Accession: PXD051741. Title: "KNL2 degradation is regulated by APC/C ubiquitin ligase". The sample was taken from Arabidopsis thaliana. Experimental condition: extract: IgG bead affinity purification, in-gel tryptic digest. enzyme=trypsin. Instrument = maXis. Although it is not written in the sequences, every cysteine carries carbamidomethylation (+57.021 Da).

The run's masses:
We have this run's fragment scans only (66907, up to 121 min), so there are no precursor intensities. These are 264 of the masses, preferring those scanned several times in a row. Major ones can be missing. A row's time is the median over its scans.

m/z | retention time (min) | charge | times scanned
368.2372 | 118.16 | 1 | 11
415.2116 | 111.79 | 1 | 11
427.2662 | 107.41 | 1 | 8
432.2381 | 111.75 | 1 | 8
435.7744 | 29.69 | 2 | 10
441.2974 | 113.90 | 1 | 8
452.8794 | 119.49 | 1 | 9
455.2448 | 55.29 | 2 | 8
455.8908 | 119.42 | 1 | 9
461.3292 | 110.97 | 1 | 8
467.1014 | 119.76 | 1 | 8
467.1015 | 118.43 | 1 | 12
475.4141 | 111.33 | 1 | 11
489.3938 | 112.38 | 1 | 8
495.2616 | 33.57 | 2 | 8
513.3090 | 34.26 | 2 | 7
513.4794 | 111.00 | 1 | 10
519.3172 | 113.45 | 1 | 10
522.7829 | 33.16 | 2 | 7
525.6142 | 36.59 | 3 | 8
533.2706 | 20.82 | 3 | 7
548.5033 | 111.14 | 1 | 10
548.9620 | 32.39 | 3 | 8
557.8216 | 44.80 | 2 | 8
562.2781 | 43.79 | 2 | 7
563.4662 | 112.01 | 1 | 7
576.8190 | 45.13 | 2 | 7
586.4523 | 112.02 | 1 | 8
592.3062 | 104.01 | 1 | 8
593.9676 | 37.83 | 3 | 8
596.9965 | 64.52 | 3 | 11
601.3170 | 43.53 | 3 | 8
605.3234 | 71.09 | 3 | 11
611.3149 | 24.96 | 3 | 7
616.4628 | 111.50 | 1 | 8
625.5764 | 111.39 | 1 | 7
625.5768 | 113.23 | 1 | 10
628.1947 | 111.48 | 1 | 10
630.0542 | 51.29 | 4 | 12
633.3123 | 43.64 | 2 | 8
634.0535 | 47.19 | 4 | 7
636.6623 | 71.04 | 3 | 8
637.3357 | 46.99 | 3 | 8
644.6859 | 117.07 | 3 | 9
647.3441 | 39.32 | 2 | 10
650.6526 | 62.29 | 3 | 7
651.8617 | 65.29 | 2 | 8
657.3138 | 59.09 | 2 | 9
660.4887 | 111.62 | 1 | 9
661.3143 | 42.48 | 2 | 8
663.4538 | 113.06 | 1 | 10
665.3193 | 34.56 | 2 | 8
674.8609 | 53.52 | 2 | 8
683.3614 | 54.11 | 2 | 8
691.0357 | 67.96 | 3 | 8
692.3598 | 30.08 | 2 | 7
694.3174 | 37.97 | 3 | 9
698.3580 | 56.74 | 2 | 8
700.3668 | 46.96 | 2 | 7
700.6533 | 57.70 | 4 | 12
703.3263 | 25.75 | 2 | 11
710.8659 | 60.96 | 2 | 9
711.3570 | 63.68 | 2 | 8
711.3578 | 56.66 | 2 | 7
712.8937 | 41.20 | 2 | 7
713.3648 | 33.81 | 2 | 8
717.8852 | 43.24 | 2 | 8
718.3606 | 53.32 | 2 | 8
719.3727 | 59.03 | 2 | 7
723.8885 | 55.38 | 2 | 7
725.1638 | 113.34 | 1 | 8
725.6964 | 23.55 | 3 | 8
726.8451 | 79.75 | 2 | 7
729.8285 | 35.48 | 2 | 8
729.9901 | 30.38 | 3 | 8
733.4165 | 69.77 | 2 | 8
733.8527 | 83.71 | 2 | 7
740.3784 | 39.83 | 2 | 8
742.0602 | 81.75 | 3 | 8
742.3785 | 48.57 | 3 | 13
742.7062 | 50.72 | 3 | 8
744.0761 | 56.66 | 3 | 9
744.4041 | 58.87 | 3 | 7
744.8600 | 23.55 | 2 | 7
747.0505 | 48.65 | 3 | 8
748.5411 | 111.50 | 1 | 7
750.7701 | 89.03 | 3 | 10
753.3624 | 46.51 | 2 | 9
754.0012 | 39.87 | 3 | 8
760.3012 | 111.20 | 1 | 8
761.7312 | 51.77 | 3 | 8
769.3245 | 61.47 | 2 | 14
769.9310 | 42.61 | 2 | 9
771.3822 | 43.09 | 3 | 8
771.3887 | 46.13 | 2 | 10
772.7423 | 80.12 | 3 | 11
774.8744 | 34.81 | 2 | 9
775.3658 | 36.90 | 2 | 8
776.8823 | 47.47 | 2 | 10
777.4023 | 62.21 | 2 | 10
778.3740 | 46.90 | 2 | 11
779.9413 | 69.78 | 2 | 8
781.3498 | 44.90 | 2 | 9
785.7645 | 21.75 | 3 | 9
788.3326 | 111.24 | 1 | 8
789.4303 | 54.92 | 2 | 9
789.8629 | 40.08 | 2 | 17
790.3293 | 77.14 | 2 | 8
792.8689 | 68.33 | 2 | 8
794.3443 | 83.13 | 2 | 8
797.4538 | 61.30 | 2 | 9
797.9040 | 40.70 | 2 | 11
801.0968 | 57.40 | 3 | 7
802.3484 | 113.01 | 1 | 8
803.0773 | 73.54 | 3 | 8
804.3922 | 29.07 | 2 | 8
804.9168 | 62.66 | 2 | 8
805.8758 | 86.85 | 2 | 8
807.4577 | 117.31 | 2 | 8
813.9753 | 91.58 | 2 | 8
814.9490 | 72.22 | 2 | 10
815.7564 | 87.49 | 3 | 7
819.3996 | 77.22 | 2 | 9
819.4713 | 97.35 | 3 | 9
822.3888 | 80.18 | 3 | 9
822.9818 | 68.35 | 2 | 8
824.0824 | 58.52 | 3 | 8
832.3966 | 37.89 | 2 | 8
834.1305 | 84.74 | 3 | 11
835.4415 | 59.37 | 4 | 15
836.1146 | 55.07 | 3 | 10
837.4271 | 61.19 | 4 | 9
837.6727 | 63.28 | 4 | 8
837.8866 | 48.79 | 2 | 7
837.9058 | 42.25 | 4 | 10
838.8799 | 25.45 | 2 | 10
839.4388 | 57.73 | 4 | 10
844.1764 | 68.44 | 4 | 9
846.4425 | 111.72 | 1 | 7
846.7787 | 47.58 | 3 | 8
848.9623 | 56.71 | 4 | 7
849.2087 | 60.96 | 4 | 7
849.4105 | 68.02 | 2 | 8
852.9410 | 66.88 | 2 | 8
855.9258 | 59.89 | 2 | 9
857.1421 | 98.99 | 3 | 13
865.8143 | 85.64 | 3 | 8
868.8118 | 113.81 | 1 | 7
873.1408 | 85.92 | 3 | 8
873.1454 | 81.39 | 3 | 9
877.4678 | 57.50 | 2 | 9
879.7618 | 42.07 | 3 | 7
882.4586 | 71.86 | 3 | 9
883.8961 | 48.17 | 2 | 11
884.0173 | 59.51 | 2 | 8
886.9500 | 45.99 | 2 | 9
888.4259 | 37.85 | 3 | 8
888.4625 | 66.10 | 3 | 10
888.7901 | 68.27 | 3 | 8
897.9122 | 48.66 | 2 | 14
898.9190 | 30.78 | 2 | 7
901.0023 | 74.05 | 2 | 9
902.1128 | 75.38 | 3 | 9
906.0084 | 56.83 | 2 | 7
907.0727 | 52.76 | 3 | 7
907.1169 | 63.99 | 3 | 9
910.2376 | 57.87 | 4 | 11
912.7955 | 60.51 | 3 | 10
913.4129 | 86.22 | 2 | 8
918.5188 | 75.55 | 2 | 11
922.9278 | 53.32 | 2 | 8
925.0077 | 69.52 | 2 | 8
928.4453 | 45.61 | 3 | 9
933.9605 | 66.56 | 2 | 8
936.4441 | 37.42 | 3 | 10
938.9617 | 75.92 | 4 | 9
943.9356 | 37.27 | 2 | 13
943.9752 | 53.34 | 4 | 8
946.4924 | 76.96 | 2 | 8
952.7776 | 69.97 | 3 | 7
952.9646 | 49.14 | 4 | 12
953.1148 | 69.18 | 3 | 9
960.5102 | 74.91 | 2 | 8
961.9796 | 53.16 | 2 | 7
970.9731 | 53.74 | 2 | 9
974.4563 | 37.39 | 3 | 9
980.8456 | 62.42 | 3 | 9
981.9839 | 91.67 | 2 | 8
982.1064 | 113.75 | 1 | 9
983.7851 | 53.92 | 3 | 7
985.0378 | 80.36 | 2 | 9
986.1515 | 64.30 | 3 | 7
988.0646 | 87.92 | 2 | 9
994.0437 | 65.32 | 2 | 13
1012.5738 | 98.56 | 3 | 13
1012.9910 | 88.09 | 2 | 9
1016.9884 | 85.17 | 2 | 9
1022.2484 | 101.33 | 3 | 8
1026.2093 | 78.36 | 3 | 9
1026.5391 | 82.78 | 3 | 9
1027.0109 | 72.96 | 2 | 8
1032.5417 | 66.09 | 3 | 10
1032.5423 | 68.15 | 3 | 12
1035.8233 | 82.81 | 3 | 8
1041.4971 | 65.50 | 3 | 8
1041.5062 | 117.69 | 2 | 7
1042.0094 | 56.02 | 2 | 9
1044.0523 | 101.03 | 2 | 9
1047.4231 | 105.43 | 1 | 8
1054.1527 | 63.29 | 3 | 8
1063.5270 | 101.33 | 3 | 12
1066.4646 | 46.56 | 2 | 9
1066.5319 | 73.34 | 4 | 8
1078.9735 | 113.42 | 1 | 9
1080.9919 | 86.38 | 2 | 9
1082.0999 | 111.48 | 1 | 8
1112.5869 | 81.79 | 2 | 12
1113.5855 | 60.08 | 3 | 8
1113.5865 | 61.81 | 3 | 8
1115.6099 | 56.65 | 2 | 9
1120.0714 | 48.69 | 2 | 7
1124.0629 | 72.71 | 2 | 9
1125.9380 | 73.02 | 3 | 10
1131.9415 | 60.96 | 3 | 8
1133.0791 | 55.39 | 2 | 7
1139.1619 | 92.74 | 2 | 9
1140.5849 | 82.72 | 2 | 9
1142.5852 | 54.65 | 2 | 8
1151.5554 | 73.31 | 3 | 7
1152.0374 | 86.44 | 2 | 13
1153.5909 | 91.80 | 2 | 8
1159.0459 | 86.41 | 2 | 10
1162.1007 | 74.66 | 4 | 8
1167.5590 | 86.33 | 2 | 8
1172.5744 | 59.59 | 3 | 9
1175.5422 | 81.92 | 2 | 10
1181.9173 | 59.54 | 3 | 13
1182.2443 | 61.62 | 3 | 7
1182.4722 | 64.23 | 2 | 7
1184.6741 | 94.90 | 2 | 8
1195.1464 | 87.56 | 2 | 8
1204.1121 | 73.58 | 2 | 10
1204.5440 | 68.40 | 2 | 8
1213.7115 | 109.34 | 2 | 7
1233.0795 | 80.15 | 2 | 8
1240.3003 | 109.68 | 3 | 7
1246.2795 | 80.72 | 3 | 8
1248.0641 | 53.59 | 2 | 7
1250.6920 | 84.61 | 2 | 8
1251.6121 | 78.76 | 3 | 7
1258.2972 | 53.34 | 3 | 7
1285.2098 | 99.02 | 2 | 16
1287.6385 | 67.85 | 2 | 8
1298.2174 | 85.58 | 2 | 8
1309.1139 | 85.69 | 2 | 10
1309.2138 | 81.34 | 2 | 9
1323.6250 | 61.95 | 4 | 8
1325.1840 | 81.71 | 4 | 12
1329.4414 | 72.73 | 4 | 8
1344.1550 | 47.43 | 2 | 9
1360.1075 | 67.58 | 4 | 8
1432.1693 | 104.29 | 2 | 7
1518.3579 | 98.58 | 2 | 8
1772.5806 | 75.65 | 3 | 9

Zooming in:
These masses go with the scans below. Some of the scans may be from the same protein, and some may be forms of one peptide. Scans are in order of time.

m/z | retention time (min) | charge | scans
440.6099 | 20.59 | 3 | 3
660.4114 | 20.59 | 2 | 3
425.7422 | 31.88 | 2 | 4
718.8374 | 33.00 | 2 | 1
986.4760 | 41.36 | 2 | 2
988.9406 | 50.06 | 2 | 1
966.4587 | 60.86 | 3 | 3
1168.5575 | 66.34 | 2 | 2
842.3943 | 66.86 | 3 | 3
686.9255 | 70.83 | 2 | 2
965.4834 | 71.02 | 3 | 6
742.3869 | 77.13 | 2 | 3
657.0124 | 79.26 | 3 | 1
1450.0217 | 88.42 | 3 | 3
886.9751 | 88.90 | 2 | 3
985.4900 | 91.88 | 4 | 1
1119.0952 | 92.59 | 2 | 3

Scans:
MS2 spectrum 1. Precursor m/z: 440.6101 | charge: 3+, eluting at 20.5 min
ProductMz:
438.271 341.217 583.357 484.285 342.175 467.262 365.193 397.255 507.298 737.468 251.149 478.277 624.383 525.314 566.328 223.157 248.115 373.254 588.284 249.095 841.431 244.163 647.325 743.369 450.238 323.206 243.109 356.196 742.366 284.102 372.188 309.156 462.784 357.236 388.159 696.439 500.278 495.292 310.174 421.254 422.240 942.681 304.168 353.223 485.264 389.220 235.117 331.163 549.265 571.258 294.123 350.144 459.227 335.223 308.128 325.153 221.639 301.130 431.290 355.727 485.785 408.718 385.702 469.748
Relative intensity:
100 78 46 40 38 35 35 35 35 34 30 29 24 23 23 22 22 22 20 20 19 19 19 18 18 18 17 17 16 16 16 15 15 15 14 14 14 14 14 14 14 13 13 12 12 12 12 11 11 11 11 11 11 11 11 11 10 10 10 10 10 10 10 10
Best hit: KLNQVLVQHIK
How sure: confident
Lower-ranked matches: none close
Interpreted peaks:
  341.217 QVL internal
  342.175 NQV internal
  365.193 VQH internal
  397.255 y3
  467.262 b4-NH3
  478.277 LVQH internal
  484.285 b4
  525.314 y4
  566.328 b5-NH3
  583.357 b5
  624.383 y5
  696.439 b6
  737.468 y6

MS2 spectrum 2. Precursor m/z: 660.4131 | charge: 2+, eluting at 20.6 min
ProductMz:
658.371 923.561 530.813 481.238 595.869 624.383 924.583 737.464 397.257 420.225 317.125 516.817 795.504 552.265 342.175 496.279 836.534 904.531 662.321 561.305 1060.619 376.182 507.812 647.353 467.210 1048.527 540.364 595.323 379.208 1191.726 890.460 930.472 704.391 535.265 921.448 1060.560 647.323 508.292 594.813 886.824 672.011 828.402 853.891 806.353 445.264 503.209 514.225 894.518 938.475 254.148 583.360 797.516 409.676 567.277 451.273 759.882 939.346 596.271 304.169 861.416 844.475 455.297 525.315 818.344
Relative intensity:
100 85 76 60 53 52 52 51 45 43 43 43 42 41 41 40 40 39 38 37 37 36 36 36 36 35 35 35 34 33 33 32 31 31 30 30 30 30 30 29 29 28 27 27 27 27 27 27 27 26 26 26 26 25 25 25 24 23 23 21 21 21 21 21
Same neutral mass as scan 1, in a different charge state and at about the same time. Recurring here: that scan's b5, y3, y4, y5 and y6.
Best hit: KLNQVLVQHIK
How sure: confident
Lower-ranked matches: none close
Interpreted peaks:
  342.175 NQV internal
  379.208 QHI internal
  397.257 y3
  508.292 y4-NH3
  525.315 y4
  530.813 b9++
  583.360 b5
  624.383 y5
  737.464 y6
  795.504 b7
  836.534 y7
  923.561 b8
  1060.619 b9
  1191.726 y10

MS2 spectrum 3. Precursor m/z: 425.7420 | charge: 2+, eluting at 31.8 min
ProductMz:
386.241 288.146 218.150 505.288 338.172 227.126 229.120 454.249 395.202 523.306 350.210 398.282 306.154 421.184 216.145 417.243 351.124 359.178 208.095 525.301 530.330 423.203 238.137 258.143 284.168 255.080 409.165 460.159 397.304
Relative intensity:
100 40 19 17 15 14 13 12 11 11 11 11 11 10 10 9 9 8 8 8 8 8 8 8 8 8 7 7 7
Best hit: unknown

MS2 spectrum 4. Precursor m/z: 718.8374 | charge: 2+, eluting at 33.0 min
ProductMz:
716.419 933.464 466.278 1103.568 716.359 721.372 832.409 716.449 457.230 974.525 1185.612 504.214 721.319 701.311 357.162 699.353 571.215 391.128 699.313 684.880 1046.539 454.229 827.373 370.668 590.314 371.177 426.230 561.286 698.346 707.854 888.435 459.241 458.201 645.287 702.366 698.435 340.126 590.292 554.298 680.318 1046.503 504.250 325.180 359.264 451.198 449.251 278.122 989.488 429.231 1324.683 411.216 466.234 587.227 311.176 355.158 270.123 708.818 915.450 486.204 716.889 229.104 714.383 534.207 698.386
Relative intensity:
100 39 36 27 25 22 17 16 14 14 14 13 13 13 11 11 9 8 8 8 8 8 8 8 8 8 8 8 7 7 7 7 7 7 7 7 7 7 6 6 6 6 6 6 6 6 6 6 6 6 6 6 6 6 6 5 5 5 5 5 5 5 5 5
Best hit: DSMGLTNQNSELK
How sure: probable
Lower-ranked matches: none close
Interpreted peaks:
  391.128 b4
  459.241 y4-NH3
  486.204 b5-H2O
  504.214 b5
  590.314 y5
  832.409 y7
  915.450 y8-H2O
  933.464 y8
  1046.539 y9
  1103.568 y10

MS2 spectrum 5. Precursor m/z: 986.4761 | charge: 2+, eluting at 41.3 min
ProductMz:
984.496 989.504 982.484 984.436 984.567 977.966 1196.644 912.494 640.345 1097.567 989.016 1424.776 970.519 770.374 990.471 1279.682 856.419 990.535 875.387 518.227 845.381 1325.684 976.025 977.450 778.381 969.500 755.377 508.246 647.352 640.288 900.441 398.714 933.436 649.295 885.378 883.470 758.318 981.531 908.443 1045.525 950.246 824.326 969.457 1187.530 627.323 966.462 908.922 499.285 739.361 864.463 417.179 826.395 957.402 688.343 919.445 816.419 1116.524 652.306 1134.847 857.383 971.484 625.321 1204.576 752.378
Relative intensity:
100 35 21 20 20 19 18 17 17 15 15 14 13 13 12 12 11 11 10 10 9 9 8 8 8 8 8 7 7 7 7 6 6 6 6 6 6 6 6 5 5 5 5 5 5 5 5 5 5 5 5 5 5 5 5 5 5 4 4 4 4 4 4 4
Best hit: GVMETEEVQLTQDSLHR
How sure: confident
Lower-ranked matches: none close
Interpreted peaks:
  417.179 b4
  518.227 b5
  627.323 y5
  755.377 y6
  778.381 y13++
  856.419 y7
  857.383 b8-H2O
  875.387 b8
  908.443 y15++
  969.500 y8
  977.966 precursor-NH3++
  1097.567 y9
  1116.524 b10
  1196.644 y10
  1325.684 y11

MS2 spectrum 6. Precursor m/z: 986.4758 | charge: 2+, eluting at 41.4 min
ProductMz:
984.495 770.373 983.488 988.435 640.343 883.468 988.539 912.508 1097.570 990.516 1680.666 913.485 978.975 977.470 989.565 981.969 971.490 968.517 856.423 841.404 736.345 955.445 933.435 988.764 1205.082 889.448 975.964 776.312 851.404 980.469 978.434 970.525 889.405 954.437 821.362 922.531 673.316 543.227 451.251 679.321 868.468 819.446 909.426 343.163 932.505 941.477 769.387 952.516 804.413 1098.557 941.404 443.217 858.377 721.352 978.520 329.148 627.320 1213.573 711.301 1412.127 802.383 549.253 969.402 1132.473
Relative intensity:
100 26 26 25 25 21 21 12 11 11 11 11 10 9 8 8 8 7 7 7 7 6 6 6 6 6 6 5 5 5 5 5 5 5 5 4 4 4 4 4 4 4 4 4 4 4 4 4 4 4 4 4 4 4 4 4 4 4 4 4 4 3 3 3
Same precursor as scan 5 and at about the same time. Shared peaks include that scan's y5, y7 and y9.
Best hit: GVMETEEVQLTQDSLHR
How sure: probable
Lower-ranked matches: none close
Interpreted peaks:
  627.320 y5
  769.387 y13-H2O++
  776.312 b7
  856.423 y7
  977.470 precursor-H2O++
  1097.570 y9

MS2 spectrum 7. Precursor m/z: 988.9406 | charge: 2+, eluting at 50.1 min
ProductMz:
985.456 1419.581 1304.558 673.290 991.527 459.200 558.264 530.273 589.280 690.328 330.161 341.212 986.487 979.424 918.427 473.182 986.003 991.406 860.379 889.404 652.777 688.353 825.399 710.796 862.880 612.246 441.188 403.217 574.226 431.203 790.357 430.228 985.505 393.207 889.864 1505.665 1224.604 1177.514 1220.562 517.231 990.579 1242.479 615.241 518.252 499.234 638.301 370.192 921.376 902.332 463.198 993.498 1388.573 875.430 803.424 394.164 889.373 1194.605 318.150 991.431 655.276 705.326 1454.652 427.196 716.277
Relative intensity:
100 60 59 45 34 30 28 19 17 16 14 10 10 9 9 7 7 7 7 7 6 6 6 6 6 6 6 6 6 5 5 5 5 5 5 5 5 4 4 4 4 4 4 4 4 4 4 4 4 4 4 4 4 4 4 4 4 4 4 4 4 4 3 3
Best hit: SLEEVDPCEDLTADDIR
How sure: confident
Lower-ranked matches: none close
Interpreted peaks:
  330.161 b3
  403.217 y3
  441.188 b4-H2O
  459.200 b4
  473.182 EEVD internal
  518.252 y4
  530.273 a5
  558.264 b5
  589.280 y5
  652.777 y11++
  655.276 b6-H2O
  673.290 b6
  690.328 y6
  716.277 PCEDLT internal
  803.424 y7
  918.427 y8
  1304.558 y11
  1388.573 b12
  1419.581 y12

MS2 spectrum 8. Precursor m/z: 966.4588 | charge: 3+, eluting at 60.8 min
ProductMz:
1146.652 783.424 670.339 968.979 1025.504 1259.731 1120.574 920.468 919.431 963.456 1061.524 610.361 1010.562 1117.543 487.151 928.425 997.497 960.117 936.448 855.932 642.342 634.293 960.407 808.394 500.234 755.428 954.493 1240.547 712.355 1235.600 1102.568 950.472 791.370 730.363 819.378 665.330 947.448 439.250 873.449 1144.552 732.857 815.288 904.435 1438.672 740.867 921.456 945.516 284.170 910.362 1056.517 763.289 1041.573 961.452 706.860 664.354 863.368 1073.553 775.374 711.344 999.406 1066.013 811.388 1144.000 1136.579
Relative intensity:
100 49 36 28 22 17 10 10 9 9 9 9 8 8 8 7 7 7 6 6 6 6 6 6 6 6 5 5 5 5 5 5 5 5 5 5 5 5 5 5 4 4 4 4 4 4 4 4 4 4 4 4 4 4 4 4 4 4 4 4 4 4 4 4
Best hit: LPEVNEEGSQWTDCELTDAINLVHK
How sure: probable
Lower-ranked matches: none close
Interpreted peaks:
  284.170 y2
  439.250 b4
  610.361 y5
  706.860 y12++
  811.388 b7
  963.456 y16-NH3++
  1010.562 y9

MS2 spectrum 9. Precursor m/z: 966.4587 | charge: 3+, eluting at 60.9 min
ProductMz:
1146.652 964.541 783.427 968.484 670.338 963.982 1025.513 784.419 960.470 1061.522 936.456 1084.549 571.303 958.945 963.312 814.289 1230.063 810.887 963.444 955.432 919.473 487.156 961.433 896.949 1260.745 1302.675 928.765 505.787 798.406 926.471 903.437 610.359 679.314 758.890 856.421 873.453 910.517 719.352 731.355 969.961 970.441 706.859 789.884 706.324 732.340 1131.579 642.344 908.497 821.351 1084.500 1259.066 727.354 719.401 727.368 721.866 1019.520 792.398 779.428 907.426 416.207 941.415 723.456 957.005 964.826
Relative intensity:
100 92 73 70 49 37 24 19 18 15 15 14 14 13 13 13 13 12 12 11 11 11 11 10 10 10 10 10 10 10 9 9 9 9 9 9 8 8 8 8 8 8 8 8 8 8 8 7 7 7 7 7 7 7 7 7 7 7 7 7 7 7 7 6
Best hit: LPEVNEEGSQWTDCELTDAINLVHK
How sure: probable
Lower-ranked matches: none close
Interpreted peaks:
  505.787 y9++
  610.359 y5
  706.859 y12++
  723.456 y6
  928.765 y24+++
  955.432 b9
  960.470 precursor-H2O+++
  963.444 y16-NH3++
  1230.063 y21++

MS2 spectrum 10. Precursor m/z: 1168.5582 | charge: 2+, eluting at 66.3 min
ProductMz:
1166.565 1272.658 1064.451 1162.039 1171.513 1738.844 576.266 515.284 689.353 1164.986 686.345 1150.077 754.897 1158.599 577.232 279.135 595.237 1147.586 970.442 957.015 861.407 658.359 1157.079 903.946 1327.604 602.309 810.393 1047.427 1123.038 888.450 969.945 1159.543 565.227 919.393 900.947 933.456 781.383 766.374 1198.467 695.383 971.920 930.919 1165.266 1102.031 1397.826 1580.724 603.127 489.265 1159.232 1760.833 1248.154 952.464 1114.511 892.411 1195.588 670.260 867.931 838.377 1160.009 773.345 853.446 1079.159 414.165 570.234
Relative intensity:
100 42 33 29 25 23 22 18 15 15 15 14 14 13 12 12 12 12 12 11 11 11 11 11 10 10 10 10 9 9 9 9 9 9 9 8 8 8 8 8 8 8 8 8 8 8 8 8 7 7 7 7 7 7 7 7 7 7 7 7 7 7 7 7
Best hit: YGNAATEDEIPMELLLGQSER
How sure: possible
Lower-ranked matches: none close
Interpreted peaks:
  576.266 y5
  689.353 y6
  1047.427 b10-NH3
  1064.451 b10
  1159.543 precursor-H2O++
  1272.658 y11
  1760.833 b16

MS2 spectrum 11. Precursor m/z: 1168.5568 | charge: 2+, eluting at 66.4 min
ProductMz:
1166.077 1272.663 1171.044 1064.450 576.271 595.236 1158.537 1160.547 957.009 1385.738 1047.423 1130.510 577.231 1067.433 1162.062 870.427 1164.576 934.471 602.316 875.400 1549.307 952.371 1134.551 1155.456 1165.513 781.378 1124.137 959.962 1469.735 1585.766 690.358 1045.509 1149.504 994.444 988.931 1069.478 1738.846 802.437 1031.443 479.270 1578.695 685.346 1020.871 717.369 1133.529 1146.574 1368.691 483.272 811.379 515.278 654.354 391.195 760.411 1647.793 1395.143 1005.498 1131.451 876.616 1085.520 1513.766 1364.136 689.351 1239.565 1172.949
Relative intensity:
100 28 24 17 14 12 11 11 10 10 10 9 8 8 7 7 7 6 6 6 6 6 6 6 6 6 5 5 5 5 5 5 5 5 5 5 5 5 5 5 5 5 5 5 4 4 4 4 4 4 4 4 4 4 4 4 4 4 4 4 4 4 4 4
Best hit: YGNAATEDEIPMELLLGQSER
How sure: probable
Lower-ranked matches: none close
Interpreted peaks:
  391.195 y3
  576.271 y5
  689.351 y6
  802.437 y7
  1047.423 b10-NH3
  1064.450 b10
  1272.663 y11
  1385.738 y12

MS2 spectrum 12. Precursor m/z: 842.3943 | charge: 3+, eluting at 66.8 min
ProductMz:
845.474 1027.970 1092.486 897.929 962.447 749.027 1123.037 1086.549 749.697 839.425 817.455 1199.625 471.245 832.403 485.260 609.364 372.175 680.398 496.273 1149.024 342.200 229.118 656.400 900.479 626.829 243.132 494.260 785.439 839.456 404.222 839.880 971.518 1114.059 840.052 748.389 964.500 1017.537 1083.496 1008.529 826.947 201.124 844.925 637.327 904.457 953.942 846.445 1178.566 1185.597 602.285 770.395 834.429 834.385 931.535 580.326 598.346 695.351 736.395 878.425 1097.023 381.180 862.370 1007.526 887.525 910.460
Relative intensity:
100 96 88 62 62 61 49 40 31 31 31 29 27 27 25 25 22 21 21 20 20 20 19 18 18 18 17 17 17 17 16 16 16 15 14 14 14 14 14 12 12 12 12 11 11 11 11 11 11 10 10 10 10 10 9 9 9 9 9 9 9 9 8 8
Best hit: DLIEMEMDYINTSHPNFIGGTK
How sure: probable
Lower-ranked matches: none close
Interpreted peaks:
  201.124 a2
  229.118 b2
  342.200 b3
  471.245 b4
  602.285 b5
  736.395 y7
  832.403 y15++
  862.370 b7
  897.929 y16++
  953.942 y17-NH3++
  962.447 y17++
  1027.970 y18++
  1083.496 y19-H2O++
  1092.486 y19++
  1149.024 y20++

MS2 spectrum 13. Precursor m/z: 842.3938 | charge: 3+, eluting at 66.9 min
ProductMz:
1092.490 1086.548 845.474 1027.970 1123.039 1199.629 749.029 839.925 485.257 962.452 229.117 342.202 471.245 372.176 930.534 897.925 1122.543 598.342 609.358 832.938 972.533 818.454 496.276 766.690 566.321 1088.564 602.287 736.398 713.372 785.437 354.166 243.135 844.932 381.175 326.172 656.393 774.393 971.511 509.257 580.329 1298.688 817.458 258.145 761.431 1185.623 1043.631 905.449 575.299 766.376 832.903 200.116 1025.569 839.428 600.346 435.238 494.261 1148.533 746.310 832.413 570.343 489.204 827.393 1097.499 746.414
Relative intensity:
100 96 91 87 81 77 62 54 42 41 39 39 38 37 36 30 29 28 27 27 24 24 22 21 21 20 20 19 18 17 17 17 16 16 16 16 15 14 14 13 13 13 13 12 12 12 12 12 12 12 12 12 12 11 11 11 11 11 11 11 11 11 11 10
Same precursor as scan 12 and at about the same time. The peaks in common include scan 12's b4, b5, y7, y15++, y16++, y17++, y18++ and y19++.
Best hit: DLIEMEMDYINTSHPNFIGGTK
How sure: probable
Lower-ranked matches: none close
Interpreted peaks:
  229.117 b2
  342.202 b3
  471.245 b4
  602.287 b5
  736.398 y7
  766.376 y14-NH3++
  832.413 y15++
  897.925 y16++
  962.452 y17++
  1027.970 y18++
  1092.490 y19++

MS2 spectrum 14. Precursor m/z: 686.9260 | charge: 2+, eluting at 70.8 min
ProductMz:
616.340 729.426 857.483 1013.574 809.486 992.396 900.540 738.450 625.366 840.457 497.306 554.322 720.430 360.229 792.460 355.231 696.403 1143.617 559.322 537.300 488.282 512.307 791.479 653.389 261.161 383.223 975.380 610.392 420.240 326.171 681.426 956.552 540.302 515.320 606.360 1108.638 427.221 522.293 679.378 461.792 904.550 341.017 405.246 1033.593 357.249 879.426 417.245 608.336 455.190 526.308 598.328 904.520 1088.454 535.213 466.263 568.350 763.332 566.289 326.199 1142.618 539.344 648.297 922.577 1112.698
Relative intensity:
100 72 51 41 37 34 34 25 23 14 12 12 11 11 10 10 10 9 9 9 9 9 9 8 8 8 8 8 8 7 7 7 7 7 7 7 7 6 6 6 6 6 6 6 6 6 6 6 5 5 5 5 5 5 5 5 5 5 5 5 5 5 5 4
Best hit: IFVLPDLTLITK
How sure: probable
Lower-ranked matches: none close
Interpreted peaks:
  261.161 b2
  360.229 b3
  900.540 y8
  1112.698 y10

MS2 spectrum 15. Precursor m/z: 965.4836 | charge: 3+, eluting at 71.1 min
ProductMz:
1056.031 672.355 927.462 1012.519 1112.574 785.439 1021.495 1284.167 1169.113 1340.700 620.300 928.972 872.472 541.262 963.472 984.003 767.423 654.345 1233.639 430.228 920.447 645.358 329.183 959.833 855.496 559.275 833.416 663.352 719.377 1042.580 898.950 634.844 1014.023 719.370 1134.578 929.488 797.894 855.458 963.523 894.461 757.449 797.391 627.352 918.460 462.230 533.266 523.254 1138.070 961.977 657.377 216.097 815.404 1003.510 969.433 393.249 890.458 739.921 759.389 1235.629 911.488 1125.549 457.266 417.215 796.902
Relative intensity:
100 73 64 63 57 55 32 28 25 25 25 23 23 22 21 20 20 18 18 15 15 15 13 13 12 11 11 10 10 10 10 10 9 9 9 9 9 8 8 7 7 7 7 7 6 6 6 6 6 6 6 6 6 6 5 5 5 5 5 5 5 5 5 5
Best hit: SISFPLPLPSDFPSSSTITSNVSADTAR
How sure: probable
Lower-ranked matches: none close
Interpreted peaks:
  417.215 y8++
  462.230 y4
  533.266 y5
  559.275 y11-NH3++
  620.300 y6
  627.352 b6-H2O
  645.358 b6
  719.370 y7
  797.391 y16++
  797.894 y16++ isotope
  815.404 y8-H2O
  833.416 y8
  855.496 b8
  920.447 y9
  1021.495 y10
  1125.549 y22++
  1134.578 y11
  1235.629 y12

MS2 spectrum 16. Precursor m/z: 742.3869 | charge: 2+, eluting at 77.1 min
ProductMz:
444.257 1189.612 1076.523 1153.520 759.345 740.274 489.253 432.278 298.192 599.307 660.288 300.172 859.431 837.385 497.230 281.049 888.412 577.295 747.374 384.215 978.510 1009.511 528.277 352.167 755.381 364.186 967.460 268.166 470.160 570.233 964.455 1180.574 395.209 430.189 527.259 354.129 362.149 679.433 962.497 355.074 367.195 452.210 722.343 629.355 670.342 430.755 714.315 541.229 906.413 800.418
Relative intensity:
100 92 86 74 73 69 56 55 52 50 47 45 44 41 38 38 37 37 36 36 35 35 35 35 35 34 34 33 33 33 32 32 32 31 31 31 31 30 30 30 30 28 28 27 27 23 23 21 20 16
Best hit: DKDAETVFGLLIY
How sure: confident
Lower-ranked matches: none close
Interpreted peaks:
  430.189 b4
  541.229 b5-H2O
  660.288 b6
  759.345 b7
  888.412 b8-H2O
  906.413 b8
  1076.523 b10
  1189.612 b11

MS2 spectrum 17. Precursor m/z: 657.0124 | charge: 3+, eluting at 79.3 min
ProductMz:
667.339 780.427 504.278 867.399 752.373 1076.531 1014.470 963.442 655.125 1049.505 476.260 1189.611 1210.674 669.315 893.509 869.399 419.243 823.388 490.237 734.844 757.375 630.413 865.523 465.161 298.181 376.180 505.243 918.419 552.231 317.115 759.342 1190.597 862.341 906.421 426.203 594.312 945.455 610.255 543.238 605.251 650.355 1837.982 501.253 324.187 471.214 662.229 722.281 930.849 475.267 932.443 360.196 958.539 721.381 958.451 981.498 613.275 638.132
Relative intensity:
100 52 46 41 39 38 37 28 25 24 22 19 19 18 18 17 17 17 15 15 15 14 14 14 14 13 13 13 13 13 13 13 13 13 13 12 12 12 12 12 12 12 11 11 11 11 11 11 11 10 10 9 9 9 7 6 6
Relative to scan 16, the neutral mass is about 485.26 Da heavier. The peaks in common include that scan's b8, b10 and b11.
Best hit: DKDAETVFGLLIYSLER
How sure: probable
Lower-ranked matches: none close
Interpreted peaks:
  504.278 y4
  667.339 y5
  780.427 y6
  893.509 y7
  906.421 b8
  963.442 b9
  1076.531 b10
  1189.611 b11
  1210.674 y10

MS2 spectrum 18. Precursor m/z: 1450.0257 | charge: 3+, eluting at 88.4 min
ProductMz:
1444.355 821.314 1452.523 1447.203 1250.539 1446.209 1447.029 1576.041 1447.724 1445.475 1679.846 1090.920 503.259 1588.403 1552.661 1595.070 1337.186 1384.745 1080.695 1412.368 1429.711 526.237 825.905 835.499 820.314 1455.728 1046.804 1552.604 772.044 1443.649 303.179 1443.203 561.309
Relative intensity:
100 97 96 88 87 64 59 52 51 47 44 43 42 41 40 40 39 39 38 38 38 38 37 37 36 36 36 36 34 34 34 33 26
Best hit: unassigned

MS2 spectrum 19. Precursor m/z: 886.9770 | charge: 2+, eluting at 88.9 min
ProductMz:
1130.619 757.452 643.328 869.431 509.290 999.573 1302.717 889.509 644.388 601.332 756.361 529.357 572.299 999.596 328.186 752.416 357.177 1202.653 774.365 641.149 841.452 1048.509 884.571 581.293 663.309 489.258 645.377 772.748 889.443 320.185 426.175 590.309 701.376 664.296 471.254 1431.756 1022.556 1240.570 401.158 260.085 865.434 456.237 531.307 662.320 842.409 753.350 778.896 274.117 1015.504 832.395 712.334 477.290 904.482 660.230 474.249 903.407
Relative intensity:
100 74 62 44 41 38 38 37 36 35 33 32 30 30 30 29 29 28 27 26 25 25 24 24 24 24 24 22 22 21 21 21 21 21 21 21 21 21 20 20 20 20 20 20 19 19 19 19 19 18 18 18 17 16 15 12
Best hit: LDIETAMLELDQILR
How sure: probable
Lower-ranked matches: none close
Interpreted peaks:
  357.177 LDQ internal
  471.254 b4
  572.299 b5
  601.332 y10++
  643.328 b6
  756.361 b7-H2O
  757.452 y6
  774.365 b7
  869.431 b8-H2O
  999.573 y8
  1130.619 y9
  1302.717 y11
  1431.756 y12

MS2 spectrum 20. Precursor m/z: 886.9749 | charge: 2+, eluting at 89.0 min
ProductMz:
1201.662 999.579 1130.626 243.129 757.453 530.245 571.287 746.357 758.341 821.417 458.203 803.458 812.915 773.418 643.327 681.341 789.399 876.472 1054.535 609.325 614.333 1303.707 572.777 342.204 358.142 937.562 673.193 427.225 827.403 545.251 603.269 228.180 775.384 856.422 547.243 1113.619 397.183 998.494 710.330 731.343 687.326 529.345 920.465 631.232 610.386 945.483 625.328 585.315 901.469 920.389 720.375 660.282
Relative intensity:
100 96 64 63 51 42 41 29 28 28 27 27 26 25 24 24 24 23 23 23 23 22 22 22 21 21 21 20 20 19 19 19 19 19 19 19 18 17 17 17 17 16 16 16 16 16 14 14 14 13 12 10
The same precursor as scan 19 and at about the same time. Shared peaks include that scan's b6, y6, y8 and y9.
Best hit: LDIETAMLELDQILR
How sure: probable
Lower-ranked matches: none close
Interpreted peaks:
  342.204 b3
  529.345 y4
  625.328 b6-H2O
  643.327 b6
  757.453 y6
  821.417 y14-H2O++
  998.494 b9-H2O
  999.579 y8
  1113.619 y9-NH3
  1130.626 y9
  1201.662 y10

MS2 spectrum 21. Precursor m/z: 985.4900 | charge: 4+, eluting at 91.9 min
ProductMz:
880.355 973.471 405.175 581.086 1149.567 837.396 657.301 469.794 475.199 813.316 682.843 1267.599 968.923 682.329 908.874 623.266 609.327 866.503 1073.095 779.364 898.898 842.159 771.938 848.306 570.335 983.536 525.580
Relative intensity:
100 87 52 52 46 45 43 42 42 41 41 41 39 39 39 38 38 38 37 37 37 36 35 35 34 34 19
Best hit: unassigned

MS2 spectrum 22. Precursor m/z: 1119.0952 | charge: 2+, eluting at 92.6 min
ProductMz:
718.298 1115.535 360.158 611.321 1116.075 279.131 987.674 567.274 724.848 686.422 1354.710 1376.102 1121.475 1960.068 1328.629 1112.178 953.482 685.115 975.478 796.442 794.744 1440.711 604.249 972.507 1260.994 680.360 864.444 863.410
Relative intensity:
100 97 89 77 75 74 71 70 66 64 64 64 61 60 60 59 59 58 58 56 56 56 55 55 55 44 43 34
Best hit: none found

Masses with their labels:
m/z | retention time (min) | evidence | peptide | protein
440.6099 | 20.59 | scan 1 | KLNQVLVQHIK | DRP3B
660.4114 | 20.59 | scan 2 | KLNQVLVQHIK | DRP3B
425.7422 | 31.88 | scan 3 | unknown | -
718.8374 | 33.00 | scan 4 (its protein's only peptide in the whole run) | DSMGLTNQNSELK | BZIP30 (rests on one peptide)
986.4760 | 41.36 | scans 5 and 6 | GVMETEEVQLTQDSLHR | DGS1
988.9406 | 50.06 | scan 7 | SLEEVDPCEDLTADDIR | DRP3B
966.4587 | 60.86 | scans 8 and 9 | LPEVNEEGSQWTDCELTDAINLVHK | DGS1
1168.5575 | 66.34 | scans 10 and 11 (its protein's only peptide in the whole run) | YGNAATEDEIPMELLLGQSER | SMP1 (rests on one peptide)
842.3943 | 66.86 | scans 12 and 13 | DLIEMEMDYINTSHPNFIGGTK | DRP3B
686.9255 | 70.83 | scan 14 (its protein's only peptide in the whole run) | IFVLPDLTLITK | DDB1B (rests on one peptide)
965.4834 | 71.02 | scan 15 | SISFPLPLPSDFPSSSTITSNVSADTAR | DGS1
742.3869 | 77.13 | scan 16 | DKDAETVFGLLIY | DGS1
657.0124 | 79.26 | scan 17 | DKDAETVFGLLIYSLER | DGS1
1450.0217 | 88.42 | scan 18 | unknown | -
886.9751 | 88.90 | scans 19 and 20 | LDIETAMLELDQILR | DGS1
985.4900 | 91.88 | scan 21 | unknown | -
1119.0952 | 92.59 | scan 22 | unknown | -

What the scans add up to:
- Scans 1, 2, 7, 12 and 13: 3 peptides of Dynamin-related protein 3B (DRP3B, Q8LFT2). These scans cover residues 301-311, 393-409 and 498-519 of its 780 residues.
- Scans 5, 6, 8, 9, 15, 16, 17, 19 and 20: 6 peptides of Protein DGS1, mitochondrial (DGS1, Q8GUK1). These scans cover residues 62-89, 252-276, 371-387, 447-461 and 530-546 of its 602 residues.